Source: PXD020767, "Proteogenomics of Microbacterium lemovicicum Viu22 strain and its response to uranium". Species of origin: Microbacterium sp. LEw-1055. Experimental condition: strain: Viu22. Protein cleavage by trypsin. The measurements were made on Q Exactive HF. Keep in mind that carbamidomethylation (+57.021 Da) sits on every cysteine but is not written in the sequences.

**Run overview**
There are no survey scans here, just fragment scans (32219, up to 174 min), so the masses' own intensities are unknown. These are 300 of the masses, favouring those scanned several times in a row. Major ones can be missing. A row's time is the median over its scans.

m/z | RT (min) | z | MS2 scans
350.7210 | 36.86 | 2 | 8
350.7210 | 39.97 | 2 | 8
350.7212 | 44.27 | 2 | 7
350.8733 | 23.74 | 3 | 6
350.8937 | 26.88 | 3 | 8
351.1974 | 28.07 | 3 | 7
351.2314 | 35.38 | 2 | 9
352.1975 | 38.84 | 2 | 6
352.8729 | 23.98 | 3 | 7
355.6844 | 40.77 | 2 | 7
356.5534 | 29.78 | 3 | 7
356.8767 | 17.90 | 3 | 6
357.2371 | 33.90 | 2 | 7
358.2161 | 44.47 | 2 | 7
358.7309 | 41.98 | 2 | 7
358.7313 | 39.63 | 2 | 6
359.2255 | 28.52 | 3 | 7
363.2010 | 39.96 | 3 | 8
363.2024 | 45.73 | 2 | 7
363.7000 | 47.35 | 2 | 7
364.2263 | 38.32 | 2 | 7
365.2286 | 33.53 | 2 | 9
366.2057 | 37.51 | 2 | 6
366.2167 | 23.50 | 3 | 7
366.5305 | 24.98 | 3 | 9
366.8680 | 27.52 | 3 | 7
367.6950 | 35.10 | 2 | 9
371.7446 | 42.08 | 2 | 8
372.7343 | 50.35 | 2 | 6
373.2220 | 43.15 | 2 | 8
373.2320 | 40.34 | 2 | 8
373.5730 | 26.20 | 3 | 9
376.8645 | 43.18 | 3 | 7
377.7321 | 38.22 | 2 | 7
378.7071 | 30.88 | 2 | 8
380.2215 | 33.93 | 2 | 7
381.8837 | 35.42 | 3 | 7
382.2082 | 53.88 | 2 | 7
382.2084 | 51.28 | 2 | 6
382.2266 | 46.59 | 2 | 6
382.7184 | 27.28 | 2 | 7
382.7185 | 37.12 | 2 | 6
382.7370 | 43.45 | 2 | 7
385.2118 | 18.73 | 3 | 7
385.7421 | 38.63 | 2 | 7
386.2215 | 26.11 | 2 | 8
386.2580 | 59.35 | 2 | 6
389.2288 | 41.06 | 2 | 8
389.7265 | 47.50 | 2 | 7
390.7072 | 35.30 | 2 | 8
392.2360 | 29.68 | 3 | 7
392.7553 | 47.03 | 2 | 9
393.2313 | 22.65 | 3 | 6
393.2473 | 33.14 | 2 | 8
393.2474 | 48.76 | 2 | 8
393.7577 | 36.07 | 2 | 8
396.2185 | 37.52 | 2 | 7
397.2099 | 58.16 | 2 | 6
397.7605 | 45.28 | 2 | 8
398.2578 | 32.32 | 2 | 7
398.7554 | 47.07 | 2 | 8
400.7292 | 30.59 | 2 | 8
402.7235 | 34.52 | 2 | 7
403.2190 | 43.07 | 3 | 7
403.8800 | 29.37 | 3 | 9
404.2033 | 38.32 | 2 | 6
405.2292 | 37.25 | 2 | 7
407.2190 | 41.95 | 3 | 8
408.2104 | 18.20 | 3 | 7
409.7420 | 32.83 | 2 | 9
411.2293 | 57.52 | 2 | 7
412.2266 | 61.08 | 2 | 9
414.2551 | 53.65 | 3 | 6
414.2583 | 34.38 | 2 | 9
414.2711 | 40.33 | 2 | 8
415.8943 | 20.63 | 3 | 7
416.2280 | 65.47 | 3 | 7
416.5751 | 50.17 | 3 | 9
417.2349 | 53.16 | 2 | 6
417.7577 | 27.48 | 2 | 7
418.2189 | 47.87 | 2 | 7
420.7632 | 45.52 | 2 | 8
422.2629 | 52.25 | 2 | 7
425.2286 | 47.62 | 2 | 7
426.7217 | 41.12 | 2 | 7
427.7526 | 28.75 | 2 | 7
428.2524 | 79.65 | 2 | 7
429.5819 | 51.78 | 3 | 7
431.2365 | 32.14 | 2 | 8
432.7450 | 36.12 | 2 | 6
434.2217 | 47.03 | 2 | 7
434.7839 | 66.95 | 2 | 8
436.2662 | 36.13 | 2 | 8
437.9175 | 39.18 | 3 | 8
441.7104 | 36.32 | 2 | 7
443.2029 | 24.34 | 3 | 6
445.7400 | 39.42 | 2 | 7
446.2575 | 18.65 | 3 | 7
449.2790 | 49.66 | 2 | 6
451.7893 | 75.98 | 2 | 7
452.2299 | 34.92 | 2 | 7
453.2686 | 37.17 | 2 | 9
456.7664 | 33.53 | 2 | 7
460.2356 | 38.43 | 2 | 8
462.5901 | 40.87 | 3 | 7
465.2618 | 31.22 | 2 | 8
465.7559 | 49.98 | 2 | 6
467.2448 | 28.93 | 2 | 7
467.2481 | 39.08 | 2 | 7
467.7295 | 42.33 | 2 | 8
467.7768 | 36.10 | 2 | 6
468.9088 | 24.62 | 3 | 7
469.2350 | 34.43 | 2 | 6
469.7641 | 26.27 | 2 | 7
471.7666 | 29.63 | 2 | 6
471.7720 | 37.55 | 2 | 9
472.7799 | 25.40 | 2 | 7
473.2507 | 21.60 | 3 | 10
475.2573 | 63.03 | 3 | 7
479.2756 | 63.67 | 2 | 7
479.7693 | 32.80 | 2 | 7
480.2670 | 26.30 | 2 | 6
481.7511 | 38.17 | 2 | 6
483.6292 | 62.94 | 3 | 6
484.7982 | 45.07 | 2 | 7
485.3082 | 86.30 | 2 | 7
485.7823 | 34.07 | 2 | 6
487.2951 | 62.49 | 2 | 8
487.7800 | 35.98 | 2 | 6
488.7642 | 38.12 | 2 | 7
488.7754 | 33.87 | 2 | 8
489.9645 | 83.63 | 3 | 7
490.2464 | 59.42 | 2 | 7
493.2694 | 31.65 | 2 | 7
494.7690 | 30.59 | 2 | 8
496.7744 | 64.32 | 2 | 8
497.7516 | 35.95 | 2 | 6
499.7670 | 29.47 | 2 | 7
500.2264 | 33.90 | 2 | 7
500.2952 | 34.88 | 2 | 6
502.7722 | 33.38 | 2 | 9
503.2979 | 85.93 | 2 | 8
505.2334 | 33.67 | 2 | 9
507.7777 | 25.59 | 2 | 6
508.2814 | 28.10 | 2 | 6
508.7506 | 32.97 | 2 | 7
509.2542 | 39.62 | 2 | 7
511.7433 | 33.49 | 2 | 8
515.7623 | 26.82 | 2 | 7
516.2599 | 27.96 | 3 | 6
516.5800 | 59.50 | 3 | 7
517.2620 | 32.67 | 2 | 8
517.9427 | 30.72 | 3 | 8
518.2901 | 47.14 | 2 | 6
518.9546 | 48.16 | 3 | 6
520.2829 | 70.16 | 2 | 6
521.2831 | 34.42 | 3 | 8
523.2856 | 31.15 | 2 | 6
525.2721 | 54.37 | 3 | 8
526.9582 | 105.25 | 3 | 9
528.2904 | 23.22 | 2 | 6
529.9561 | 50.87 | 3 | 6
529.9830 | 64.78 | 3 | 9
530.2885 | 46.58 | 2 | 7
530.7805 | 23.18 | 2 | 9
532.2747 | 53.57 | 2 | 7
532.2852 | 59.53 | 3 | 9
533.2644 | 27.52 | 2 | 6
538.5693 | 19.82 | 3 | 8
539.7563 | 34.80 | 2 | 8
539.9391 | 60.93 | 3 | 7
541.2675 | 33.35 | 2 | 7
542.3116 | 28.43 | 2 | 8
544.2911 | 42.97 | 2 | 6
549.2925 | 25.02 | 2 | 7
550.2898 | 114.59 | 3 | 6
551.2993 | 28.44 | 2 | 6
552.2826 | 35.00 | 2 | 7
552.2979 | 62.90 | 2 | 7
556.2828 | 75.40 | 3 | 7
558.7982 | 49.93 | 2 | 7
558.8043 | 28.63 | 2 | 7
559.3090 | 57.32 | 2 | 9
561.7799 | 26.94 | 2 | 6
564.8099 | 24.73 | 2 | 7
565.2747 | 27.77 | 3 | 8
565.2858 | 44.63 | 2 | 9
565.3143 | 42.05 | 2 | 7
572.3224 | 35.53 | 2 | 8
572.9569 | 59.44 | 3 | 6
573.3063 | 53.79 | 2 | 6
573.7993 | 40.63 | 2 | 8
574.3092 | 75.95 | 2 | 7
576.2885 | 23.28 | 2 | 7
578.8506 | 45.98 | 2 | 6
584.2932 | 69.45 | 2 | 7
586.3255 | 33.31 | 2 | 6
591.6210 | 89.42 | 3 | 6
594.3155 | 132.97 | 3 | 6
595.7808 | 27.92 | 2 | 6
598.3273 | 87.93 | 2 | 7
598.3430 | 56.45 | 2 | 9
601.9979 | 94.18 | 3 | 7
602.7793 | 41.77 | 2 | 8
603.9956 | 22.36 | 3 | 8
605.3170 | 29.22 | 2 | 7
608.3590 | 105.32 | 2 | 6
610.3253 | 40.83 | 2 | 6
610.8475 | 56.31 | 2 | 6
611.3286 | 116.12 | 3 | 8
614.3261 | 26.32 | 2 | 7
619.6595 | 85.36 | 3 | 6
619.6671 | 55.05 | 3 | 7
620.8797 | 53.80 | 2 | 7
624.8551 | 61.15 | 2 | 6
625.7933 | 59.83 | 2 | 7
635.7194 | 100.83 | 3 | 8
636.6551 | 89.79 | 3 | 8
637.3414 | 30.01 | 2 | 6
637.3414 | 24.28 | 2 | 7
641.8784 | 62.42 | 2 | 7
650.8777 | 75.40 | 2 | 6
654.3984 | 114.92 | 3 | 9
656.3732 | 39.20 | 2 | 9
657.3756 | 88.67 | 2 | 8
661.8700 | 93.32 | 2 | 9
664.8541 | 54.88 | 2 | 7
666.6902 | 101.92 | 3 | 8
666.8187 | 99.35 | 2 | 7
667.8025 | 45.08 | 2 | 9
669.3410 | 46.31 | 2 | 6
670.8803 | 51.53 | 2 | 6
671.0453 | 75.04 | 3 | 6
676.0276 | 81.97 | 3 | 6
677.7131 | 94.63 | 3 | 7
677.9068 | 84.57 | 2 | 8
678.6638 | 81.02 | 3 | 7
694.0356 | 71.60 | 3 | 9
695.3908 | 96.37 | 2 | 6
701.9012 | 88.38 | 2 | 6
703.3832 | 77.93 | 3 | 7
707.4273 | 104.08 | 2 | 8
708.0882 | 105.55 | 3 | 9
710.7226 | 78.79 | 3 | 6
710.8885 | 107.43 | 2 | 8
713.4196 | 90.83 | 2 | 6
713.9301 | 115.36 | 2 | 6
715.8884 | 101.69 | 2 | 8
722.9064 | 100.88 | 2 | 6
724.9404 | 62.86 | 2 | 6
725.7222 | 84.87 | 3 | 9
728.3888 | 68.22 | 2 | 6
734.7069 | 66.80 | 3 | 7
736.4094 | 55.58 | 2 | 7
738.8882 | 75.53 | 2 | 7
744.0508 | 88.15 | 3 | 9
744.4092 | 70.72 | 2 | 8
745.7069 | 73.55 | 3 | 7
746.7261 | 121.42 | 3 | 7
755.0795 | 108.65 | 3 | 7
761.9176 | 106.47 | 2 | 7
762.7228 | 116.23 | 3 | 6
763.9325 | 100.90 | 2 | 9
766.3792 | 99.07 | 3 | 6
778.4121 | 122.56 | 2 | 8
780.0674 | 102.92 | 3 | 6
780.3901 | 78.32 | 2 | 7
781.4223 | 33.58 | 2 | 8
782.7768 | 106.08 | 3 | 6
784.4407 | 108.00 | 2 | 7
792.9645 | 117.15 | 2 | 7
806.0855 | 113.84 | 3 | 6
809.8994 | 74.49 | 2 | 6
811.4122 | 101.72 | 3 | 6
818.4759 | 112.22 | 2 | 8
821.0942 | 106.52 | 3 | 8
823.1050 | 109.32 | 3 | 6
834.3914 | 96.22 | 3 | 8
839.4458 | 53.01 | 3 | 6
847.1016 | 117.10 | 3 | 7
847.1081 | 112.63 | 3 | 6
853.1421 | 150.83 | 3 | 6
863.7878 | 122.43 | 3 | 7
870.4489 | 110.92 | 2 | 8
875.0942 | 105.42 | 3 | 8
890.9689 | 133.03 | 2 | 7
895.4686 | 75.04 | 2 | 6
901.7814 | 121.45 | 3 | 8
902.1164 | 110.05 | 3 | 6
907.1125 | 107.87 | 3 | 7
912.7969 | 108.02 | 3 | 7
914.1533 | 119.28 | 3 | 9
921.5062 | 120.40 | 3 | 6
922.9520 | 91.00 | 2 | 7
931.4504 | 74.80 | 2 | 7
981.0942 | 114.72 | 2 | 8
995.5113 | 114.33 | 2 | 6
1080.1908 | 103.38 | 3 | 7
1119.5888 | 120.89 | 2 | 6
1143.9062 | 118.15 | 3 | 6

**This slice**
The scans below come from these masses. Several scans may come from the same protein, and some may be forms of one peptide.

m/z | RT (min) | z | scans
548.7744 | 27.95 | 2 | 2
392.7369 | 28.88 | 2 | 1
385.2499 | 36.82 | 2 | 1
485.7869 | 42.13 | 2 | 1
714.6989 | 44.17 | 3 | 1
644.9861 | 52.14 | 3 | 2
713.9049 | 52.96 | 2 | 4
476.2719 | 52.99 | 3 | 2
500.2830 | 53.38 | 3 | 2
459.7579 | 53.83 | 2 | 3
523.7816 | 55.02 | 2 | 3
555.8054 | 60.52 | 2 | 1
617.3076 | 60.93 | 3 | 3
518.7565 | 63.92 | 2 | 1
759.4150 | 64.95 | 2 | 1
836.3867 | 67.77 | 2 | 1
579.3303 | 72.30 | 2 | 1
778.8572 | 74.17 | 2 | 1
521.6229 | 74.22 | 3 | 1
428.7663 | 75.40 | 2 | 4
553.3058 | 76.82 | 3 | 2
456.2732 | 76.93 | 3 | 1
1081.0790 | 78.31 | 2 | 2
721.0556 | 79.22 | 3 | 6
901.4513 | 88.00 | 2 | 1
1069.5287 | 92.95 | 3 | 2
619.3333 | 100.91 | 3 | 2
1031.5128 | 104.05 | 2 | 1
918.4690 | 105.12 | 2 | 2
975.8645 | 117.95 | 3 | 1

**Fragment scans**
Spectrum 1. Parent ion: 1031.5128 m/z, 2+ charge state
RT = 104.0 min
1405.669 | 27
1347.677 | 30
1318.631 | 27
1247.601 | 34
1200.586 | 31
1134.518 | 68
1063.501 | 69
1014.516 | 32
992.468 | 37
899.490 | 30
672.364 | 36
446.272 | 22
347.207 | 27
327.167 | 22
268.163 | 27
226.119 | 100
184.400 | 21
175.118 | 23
Possible identities:
1) GLPQTSMFWDVQPEGLTR: 90%
Annotated peaks: 672.36 y6, 1014.52 y9, 1200.59 y10, 1347.68 y11, 899.49 y8, 268.16 b3, 175.12 y1, 446.27 y4, 327.17 int. PQT

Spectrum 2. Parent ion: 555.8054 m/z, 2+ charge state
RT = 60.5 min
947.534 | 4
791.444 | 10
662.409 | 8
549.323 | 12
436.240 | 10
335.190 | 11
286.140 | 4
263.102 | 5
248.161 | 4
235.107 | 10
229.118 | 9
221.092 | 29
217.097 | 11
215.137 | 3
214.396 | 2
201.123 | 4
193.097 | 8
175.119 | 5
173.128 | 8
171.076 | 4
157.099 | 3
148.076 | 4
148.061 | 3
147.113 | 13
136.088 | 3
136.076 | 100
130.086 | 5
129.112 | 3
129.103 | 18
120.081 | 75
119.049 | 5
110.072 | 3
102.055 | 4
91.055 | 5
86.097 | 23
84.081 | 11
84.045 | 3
Possible identities:
1) YGVEILTSTK: 99%
Annotated peaks: 136.08 immonium Y, 221.09 b2, 86.10 immonium L/I, 129.10 y1-18, 147.11 y1, 549.32 y5, 84.08 immonium K-17, 335.19 y3, 791.44 y7, 436.24 y4, 229.12 int. VE, 662.41 y6, 193.10 a2, 130.09 y1-17, 947.53 y9, 248.16 y2, 286.14 int. GVE, 102.06 immonium E, 201.12 int. VE-28, 215.14 int. LT, 84.05 immonium E-18, 157.10 int. GV

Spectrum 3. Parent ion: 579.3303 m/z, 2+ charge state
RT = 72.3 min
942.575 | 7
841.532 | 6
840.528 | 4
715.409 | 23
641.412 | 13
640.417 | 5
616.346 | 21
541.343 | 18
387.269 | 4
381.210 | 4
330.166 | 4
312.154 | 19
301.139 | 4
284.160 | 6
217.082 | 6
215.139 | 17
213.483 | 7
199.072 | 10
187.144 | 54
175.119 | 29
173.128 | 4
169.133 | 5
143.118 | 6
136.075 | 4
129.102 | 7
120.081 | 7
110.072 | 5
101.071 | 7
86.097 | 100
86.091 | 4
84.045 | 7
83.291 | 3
Possible identities:
1) ESLIVGGDLVR: 99%
Annotated peaks: 86.10 immonium L/I, 175.12 y1, 715.41 y7, 616.35 y6, 312.15 b3-18, 199.07 b2-18, 84.05 immonium E-18, 217.08 b2, 387.27 y3, 330.17 b3

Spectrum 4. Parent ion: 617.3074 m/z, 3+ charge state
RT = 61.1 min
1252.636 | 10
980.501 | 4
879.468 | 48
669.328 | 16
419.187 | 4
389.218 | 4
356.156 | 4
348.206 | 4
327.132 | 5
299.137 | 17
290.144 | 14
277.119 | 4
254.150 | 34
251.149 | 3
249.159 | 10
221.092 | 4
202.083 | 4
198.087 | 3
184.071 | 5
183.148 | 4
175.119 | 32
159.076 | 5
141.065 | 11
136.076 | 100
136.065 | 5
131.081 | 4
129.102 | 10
Possible identities:
1) GTIYYGGSATPIHIEDR: 99%
Annotated peaks: 136.08 immonium Y, 879.47 y7, 254.15 b3-18, 175.12 y1, 299.14 int. YY-28, 669.33 y5, 290.14 y2, 141.07 b2-18, 1252.64 y12, 184.07 int. GGS-18, 327.13 int. YY, 159.08 b2, 419.19 y3, 980.50 y8, 131.08 a2, 221.09 int. YG, 202.08 int. GGS, 251.15 int. IH

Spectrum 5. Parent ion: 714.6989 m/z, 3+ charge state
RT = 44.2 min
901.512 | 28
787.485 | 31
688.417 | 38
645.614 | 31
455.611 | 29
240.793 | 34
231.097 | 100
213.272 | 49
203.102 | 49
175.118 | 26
Possible identities:
1) TEIGDHVHAGSHNVFVAPVR: 90%
Annotated peaks: 231.10 b2, 203.10 a2, 688.42 y6, 787.49 y7, 901.51 y8, 175.12 y1

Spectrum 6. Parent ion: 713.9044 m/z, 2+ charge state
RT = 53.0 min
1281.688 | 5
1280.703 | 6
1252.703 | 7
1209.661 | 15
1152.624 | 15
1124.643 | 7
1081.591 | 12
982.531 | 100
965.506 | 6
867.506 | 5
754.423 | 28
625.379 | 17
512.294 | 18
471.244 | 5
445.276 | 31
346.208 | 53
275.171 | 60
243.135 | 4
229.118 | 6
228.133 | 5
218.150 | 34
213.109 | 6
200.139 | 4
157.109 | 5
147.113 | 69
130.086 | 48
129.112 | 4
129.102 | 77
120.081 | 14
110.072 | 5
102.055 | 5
Possible identities:
1) RANAVLELDVAGAK: 99%
Annotated peaks: 982.53 b9, 129.10 y1-18, 147.11 y1, 275.17 y3, 346.21 y4, 130.09 y1-17, 218.15 y2, 445.28 y5, 754.42 b7, 512.29 b5, 625.38 b6, 1209.66 b12, 1081.59 b10, 1252.70 y13-18, 229.12 int. LD, 965.51 b9-17, 1280.70 b13, 228.13 int. VAG, 471.24 int. LELD, 102.06 immonium E, 867.51 b8, 200.14 y2-18, 129.11 a1, 243.14 int. LE

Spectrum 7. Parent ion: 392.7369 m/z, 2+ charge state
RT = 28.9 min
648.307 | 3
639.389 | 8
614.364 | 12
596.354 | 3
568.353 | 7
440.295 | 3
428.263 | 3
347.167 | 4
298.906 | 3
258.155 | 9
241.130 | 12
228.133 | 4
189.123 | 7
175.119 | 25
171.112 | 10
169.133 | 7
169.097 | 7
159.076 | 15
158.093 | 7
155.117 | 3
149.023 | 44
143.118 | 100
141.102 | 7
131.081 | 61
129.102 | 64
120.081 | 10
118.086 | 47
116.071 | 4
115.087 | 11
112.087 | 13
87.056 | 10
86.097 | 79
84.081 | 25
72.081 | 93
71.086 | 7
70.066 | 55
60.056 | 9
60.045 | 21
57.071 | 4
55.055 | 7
Possible identities:
1) GLTRPAAV: 98%
Annotated peaks: 143.12 a2, 72.08 immonium V, 86.10 immonium L/I, 70.07 immonium P, 118.09 y1, 112.09 immonium R-17, 614.36 y6, 171.11 b2, 258.16 int. TR, 189.12 y2, 141.10 int. PA-28, 568.35 a6, 169.10 int. PA, 428.26 b4, 596.35 b6

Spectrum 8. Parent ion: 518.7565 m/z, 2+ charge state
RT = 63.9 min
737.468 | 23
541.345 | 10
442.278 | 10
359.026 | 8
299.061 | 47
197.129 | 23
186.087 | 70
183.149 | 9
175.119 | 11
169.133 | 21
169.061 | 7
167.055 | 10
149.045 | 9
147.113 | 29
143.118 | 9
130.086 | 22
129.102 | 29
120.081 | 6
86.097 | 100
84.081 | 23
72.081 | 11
Possible identities: unidentified

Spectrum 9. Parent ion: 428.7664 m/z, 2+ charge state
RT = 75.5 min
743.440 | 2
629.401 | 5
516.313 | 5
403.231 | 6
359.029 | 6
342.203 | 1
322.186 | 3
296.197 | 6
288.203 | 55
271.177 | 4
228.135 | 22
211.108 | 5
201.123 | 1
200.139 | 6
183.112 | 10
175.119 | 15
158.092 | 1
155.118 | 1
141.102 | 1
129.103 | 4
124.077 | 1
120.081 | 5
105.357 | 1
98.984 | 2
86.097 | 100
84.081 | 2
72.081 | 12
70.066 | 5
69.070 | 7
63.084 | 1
Possible identities:
1) INILDIR: 99%
Annotated peaks: 86.10 immonium L/I, 288.20 y2, 228.14 b2, 175.12 y1, 200.14 a2, 403.23 y3, 629.40 y5, 211.11 b2-17, 516.31 y4, 271.18 y2-17, 743.44 y6, 342.20 int. ILD, 158.09 y1-17

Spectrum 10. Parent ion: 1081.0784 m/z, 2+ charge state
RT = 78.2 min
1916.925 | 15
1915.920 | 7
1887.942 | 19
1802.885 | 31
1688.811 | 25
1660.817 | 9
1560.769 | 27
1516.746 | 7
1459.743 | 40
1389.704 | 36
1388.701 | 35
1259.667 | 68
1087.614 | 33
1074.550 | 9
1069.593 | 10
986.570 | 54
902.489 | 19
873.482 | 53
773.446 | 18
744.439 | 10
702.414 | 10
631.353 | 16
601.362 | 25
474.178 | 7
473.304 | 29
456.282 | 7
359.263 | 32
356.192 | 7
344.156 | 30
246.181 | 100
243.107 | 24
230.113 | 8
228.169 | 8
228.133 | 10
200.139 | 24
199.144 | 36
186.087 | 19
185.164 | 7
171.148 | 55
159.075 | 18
Possible identities:
1) VVFERLELTGDEATGANIVK: 99%
Annotated peaks: 246.18 y2, 1259.67 b11, 171.15 a2, 986.57 b8, 873.48 b7, 1459.74 b13, 1389.70 b12 iso1, 199.14 b2, 1388.70 b12, 1087.61 b9, 359.26 y3, 1802.89 b17, 344.16 int. TGAN, 473.30 y4, 1560.77 b14, 601.36 y6, 200.14 int. NI-28, 243.11 int. GAN, 186.09 int. AN, 902.49 y9, 773.45 y8, 159.08 int. TG, 631.35 b5, 702.41 y7, 228.13 int. NI, 1069.59 b9-18, 744.44 b6, 1074.55 y11, 228.17 y2-18, 230.11 int. ATG, 356.19 int. GANI, 456.28 y4-17

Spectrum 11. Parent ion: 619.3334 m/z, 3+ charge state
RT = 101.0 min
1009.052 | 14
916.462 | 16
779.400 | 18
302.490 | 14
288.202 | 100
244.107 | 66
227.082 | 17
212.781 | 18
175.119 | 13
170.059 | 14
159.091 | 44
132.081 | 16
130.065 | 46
Possible identities:
1) WGILATGGIAHAFASDLR: 90%
Annotated peaks: 288.20 y2, 244.11 b2, 159.09 immonium W, 779.40 y7, 916.46 y8, 175.12 y1

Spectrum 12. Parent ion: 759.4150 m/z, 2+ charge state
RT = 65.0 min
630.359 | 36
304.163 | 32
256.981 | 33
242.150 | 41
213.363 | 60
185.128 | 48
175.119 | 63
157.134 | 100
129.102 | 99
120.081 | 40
Possible identities:
1) AIGVFLNGDGIRER isolated at M+1: 80%
2) something unlisted: 20%
Annotated peaks: 157.13 a2, 175.12 y1, 185.13 b2, 242.15 b3, 120.08 immonium F, 630.36 y5, 304.16 y2

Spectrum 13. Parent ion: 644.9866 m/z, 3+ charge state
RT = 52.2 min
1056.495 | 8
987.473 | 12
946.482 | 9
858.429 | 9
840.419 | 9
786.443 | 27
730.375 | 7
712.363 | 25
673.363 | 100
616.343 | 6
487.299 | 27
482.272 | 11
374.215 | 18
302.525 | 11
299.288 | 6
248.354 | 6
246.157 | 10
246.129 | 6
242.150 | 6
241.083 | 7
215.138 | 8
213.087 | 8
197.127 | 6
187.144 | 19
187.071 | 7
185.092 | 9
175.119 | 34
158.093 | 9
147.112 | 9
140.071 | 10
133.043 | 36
Possible identities:
1) ETLRTEQECLGELQAR: 99%
Annotated peaks: 673.36 y6, 133.04 immonium C(cam), 175.12 y1, 487.30 y4, 786.44 y7, 712.36 b6-18, 187.14 int. TL-28, 374.22 y3, 987.47 b8, 482.27 b4-18, 246.16 y2, 858.43 b7, 158.09 y1-17, 946.48 y8, 840.42 b7-18, 215.14 int. TL, 213.09 b2-18, 730.38 b6, 187.07 int. GE, 616.34 y5, 242.15 int. LQ, 197.13 int. TL-18

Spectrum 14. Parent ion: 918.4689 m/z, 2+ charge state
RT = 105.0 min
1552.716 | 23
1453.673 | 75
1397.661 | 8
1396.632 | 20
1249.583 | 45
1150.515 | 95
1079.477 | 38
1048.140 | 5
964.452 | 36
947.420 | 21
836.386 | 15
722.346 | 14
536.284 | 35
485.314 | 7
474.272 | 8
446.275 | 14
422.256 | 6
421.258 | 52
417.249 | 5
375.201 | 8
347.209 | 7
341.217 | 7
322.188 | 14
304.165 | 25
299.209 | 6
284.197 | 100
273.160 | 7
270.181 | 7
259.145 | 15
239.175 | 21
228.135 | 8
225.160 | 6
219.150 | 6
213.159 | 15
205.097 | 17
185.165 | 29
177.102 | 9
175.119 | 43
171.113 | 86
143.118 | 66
Possible identities:
1) GILVGFVADQNADDVFR: 99%
Annotated peaks: 284.20 b3, 1150.52 y10, 171.11 b2, 1453.67 y13, 143.12 a2, 421.26 y3, 1249.58 y11, 175.12 y1, 1079.48 y9, 964.45 y8, 536.28 y4, 185.17 int. LV-28, 304.17 int. VGF, 947.42 y8-17, 205.10 int. GF, 213.16 int. LV, 836.39 y7, 322.19 y2, 722.35 y6, 177.10 int. GF-28, 1397.66 b14-18, 375.20 int. GFVA, 270.18 int. LVG, 417.25 int. LVGF

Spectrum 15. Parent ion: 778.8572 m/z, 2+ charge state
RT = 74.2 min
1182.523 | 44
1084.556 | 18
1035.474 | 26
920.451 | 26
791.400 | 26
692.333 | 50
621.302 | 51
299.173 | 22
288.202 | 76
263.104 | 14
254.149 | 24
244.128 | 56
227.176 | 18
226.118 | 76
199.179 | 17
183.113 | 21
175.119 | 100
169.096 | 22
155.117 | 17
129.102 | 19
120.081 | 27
Possible identities:
1) VSGMFDEVAPAYDR: 99%
Annotated peaks: 175.12 y1, 226.12 b3-18, 244.13 b3, 621.30 y5, 692.33 y6, 1182.52 y10, 120.08 immonium F, 791.40 y7, 920.45 y8, 1035.47 y9, 169.10 b2-18, 263.10 int. FD

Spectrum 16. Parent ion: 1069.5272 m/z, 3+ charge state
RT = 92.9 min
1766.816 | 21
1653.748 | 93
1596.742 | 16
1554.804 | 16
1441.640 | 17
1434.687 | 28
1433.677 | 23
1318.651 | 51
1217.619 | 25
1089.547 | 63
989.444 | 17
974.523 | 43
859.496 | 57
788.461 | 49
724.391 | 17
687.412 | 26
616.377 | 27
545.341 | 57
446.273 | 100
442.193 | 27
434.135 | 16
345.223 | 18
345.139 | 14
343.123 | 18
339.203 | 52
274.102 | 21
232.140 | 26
Possible identities:
1) SDACVAAGKEPIQLLGYDTQDDATAAVTLGR: 99%
Annotated peaks: 446.27 y4, 1653.75 y16, 1089.55 y11, 545.34 y5, 859.50 y9, 339.20 int. PIQ, 1318.65 y13, 788.46 y8, 974.52 y10, 1434.69 y14 iso1, 616.38 y6, 232.14 y2, 687.41 y7, 1217.62 y12, 1433.68 y14, 274.10 b3, 345.22 y3, 989.44 b10, 1596.74 y15, 434.14 b4, 345.14 int. DTQ

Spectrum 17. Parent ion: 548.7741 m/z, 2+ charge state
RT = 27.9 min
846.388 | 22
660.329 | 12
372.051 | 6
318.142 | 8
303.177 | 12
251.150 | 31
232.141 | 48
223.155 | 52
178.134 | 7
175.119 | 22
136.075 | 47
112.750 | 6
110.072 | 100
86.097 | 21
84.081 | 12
Possible identities:
1) HLADLEADGR: 90%
Annotated peaks: 110.07 immonium H, 223.16 a2, 232.14 y2, 251.15 b2, 175.12 y1, 846.39 y8, 86.10 immonium L/I, 660.33 y6

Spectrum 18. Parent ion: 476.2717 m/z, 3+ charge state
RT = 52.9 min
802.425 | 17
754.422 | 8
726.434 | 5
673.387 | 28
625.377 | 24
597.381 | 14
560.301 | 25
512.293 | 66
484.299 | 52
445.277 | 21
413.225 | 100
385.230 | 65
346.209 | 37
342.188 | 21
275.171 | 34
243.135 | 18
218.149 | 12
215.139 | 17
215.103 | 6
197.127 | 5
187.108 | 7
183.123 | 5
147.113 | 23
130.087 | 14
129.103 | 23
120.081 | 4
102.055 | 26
The same neutral mass as scan 6, in a different charge state and at about the same time. Shared peaks include that scan's b5, b6, b7, y1, y2, y3, y4 and y5.
Possible identities:
1) RANAVLELDVAGAK: 99%
Annotated peaks: 413.23 b4, 512.29 b5, 385.23 a4, 484.30 a5, 346.21 y4, 275.17 y3, 673.39 y7, 102.06 immonium E, 560.30 y6, 625.38 b6, 147.11 y1, 129.10 y1-18, 445.28 y5, 342.19 b3, 243.14 int. LE, 802.43 y8, 215.14 int. LE-28, 130.09 y1-17, 597.38 a6, 218.15 y2, 754.42 b7, 187.11 int. DV-28, 215.10 int. DV

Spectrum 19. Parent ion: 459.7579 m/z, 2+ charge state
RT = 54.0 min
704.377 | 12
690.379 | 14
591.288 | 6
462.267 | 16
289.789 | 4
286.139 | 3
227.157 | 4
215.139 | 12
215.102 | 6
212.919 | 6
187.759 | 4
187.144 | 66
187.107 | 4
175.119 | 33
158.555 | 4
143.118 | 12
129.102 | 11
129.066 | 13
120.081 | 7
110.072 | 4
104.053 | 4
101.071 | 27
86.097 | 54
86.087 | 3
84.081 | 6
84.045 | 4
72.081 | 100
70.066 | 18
Possible identities:
1) TIIGVMER: 90%
Annotated peaks: 72.08 immonium V, 187.14 a2, 86.10 immonium L/I, 175.12 y1, 704.38 y6, 215.14 b2, 591.29 y5, 104.05 immonium M, 84.05 immonium E-18

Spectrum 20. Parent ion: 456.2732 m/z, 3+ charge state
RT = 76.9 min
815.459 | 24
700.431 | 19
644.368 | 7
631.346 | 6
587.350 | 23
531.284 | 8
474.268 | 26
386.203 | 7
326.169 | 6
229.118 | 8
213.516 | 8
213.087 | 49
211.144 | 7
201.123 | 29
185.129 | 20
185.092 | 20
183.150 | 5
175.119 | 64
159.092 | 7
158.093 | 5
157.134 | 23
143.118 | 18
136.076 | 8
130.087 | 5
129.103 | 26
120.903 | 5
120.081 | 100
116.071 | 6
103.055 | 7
Possible identities:
1) ALIAVSAPLVQER: 90%
Annotated peaks: 175.12 y1, 157.13 a2, 185.13 b2, 531.28 y4, 644.37 y5, 158.09 y1-17

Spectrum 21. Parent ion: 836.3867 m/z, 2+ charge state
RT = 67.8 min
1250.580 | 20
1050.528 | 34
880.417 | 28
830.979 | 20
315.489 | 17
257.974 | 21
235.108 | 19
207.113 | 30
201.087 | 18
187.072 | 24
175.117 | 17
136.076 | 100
Possible identities:
1) AYGEAEGIDATEFAAR isolated at M+1: 90%
Annotated peaks: 136.08 immonium Y, 1050.53 y10, 207.11 a2, 880.42 y8, 187.07 int. GE, 1250.58 y12, 235.11 b2, 201.09 int. EA, 175.12 y1

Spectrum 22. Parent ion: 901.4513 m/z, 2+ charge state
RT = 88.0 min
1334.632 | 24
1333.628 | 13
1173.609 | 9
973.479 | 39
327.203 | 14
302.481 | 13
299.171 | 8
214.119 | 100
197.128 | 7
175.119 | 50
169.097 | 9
Possible identities:
1) VNIAACSLGGAQWALDR: 90%
Annotated peaks: 214.12 b2, 175.12 y1, 973.48 y9, 327.20 b3, 1333.63 y12, 1173.61 y11, 299.17 int. NIA

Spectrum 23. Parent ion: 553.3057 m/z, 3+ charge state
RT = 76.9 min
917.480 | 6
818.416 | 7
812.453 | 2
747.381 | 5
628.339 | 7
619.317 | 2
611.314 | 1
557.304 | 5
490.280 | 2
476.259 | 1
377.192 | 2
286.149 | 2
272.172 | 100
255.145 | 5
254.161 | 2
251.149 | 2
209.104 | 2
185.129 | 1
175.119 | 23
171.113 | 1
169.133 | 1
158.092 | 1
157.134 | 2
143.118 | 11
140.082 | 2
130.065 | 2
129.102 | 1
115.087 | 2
Possible identities:
1) VPAAHLEQALAGLDPR: 90%
Annotated peaks: 272.17 y2, 175.12 y1, 143.12 int. GL-28, 628.34 y6, 917.48 b9, 255.15 y2-17, 557.30 y5, 377.19 int. PAAH, 157.13 int. AL-28, 619.32 int. PAAHLE, 254.16 y2-18, 209.10 int. AH, 251.15 int. HL, 812.45 y8, 185.13 int. AL, 611.31 y6-17, 169.13 a2, 476.26 b5, 171.11 int. GL, 158.09 y1-17

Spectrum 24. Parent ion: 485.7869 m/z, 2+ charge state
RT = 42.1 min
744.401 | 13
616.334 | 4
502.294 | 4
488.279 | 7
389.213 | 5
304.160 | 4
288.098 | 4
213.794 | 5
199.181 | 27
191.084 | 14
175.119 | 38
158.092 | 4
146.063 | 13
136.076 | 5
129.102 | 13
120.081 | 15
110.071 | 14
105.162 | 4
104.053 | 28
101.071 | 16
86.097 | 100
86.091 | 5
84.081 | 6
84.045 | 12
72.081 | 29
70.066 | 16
Possible identities:
1) LLQQALER: 99%
Annotated peaks: 86.10 immonium L/I, 175.12 y1, 199.18 a2, 101.07 immonium Q, 744.40 y6, 84.05 immonium E-18, 488.28 y4, 158.09 y1-17, 304.16 y2, 616.33 y5

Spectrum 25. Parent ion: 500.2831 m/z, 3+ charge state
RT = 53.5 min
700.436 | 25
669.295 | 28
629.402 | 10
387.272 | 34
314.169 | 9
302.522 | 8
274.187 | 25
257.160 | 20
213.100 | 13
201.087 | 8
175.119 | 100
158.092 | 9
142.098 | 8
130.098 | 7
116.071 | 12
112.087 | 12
Possible identities:
1) ERRDELAEIIVR: 90%
Annotated peaks: 175.12 y1, 387.27 y3, 669.30 b5-17, 700.44 y6, 274.19 y2, 257.16 y2-17, 112.09 immonium R-17, 629.40 y5, 158.09 y1-17, 314.17 int. ELA, 201.09 int. AE

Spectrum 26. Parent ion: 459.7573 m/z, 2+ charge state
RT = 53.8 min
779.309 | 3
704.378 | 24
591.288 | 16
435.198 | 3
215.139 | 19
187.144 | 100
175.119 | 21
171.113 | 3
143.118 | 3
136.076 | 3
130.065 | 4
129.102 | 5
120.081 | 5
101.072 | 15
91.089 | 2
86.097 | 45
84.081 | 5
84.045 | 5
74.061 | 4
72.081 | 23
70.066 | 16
The same precursor as scan 19 and at about the same time. Recurring here: scan 19's b2, y1, y5 and y6.
Possible identities:
1) TIIGVMER: 99%
Annotated peaks: 187.14 a2, 86.10 immonium L/I, 704.38 y6, 72.08 immonium V, 175.12 y1, 215.14 b2, 591.29 y5, 84.05 immonium E-18, 74.06 a1, 143.12 int. IG-28, 171.11 int. IG, 435.20 y3

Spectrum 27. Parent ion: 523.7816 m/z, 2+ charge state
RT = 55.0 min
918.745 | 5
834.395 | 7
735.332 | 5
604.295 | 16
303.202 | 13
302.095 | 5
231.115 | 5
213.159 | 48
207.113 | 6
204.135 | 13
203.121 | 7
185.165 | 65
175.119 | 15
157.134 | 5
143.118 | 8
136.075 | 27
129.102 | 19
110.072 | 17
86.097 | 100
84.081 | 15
Possible identities:
1) VLVMGEDVGK: 99%
Annotated peaks: 86.10 immonium L/I, 185.17 a2, 213.16 b2, 129.10 y1-18, 604.30 y6, 84.08 immonium K-17, 204.14 y2, 303.20 y3, 834.40 y8, 203.12 int. VM-28, 231.12 int. VM, 735.33 y7, 302.10 int. GED

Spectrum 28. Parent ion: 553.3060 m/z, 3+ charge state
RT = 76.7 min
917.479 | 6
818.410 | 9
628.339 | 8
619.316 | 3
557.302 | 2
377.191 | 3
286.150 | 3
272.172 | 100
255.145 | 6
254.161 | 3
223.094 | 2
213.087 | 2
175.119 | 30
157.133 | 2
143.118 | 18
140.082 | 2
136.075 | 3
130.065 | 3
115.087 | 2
Same precursor as scan 23 and at about the same time. The peaks in common include that scan's b9, y1, y2, y5 and y6.
Possible identities:
1) VPAAHLEQALAGLDPR: 90%
Annotated peaks: 272.17 y2, 175.12 y1, 628.34 y6, 255.15 y2-17, 917.48 b9, 619.32 int. PAAHLE, 377.19 int. PAAH, 254.16 y2-18, 557.30 y5, 213.09 int. DP

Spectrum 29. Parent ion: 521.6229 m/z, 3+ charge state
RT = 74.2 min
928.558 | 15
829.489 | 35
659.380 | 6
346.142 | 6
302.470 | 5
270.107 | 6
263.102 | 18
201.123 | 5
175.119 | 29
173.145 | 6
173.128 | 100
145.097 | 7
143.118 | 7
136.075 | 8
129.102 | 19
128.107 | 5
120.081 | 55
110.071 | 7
Possible identities:
1) TVFDTAVGLENLKR: 90%
Annotated peaks: 173.13 a2, 120.08 immonium F, 829.49 y7, 175.12 y1, 263.10 int. FD, 928.56 y8, 659.38 y5, 201.12 b2

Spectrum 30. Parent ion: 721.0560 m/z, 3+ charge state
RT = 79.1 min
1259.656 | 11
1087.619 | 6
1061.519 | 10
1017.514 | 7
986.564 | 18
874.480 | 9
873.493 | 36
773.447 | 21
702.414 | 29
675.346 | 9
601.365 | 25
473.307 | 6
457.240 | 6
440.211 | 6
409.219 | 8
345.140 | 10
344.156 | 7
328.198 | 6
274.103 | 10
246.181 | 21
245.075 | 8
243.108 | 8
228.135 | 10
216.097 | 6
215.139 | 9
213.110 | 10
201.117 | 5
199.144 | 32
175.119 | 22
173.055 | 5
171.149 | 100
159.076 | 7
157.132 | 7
The same neutral mass as scan 10, at another charge. Shared peaks include scan 10's b8, b9, b11, y2, y4, y6, y7 and y8.
Possible identities:
1) VVFERLELTGDEATGANIVK: 99%
Annotated peaks: 171.15 a2, 873.49 b7, 199.14 b2, 702.41 y7, 601.37 y6, 773.45 y8, 246.18 y2, 986.56 b8, 1259.66 b11, 228.14 int. NI, 274.10 int. TGD, 215.14 int. LT, 243.11 int. GAN, 245.08 int. DE, 159.08 int. TG, 344.16 int. TGAN, 1017.51 y10, 457.24 b4-18, 1087.62 b9, 473.31 y4, 328.20 b3-18, 173.06 int. GD

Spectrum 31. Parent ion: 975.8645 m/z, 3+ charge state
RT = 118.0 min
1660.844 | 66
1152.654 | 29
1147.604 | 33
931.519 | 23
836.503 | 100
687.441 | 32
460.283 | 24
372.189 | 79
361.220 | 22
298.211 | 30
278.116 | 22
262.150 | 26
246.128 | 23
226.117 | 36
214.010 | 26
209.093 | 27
Possible identities:
1) NKELQEIIAILGVDELSEEDKVVVSR: 90%
Annotated peaks: 372.19 b3, 1660.84 y15, 226.12 b2-17, 1147.60 y10, 687.44 y6, 298.21 int. IIA, 1152.65 b10, 262.15 y2, 460.28 y4, 931.52 y8, 361.22 y3

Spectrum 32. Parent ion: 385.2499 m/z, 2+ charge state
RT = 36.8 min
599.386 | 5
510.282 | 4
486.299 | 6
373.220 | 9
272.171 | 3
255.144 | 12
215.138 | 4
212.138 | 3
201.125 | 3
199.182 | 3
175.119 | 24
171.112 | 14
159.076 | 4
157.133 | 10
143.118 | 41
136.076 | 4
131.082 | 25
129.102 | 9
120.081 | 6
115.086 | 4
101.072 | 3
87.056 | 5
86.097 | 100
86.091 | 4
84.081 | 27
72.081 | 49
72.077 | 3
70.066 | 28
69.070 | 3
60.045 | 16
Possible identities:
1) AVILTPR: 98%
Annotated peaks: 86.10 immonium L/I, 72.08 immonium V, 143.12 a2, 70.07 immonium P, 175.12 y1, 171.11 b2, 255.14 y2-17, 373.22 y3, 486.30 y4, 599.39 y5, 215.14 int. LT, 272.17 y2

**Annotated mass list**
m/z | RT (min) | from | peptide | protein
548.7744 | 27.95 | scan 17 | HLADLEADGR | -
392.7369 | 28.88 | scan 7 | GLTRPAAV | -
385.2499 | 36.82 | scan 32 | AVILTPR | -
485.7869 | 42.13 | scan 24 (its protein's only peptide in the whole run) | LLQQALER | Amylosucrase (A0A147F4P1) (rests on one peptide)
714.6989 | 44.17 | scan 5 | TEIGDHVHAGSHNVFVAPVR | -
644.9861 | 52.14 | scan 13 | ETLRTEQECLGELQAR | -
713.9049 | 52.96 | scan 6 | RANAVLELDVAGAK | -
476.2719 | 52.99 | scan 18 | RANAVLELDVAGAK | -
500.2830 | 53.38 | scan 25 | ERRDELAEIIVR | -
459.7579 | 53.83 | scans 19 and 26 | TIIGVMER | -
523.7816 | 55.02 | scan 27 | VLVMGEDVGK | -
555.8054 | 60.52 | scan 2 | YGVEILTSTK | -
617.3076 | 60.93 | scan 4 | GTIYYGGSATPIHIEDR | -
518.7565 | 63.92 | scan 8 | unlabelled | -
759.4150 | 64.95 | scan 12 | AIGVFLNGDGIRER isolated at M+1 (uncertain) | -
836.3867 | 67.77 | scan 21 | AYGEAEGIDATEFAAR isolated at M+1 | -
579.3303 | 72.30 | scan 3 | ESLIVGGDLVR | -
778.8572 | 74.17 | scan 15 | VSGMFDEVAPAYDR | -
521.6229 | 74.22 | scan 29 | TVFDTAVGLENLKR | -
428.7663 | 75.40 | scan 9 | INILDIR | Bifunctional o-acetylhomoserine/o-acetylserine sulfhydrylase (A0AAJ5SJU6)
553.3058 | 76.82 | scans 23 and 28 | VPAAHLEQALAGLDPR | -
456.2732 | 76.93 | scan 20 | ALIAVSAPLVQER | -
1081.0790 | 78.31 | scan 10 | VVFERLELTGDEATGANIVK | -
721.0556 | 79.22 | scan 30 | VVFERLELTGDEATGANIVK | -
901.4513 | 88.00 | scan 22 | VNIAACSLGGAQWALDR | -
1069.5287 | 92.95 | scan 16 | SDACVAAGKEPIQLLGYDTQDDATAAVTLGR | -
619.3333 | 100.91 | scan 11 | WGILATGGIAHAFASDLR | -
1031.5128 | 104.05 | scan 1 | GLPQTSMFWDVQPEGLTR | -
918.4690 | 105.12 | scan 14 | GILVGFVADQNADDVFR | -
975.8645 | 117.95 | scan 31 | NKELQEIIAILGVDELSEEDKVVVSR | -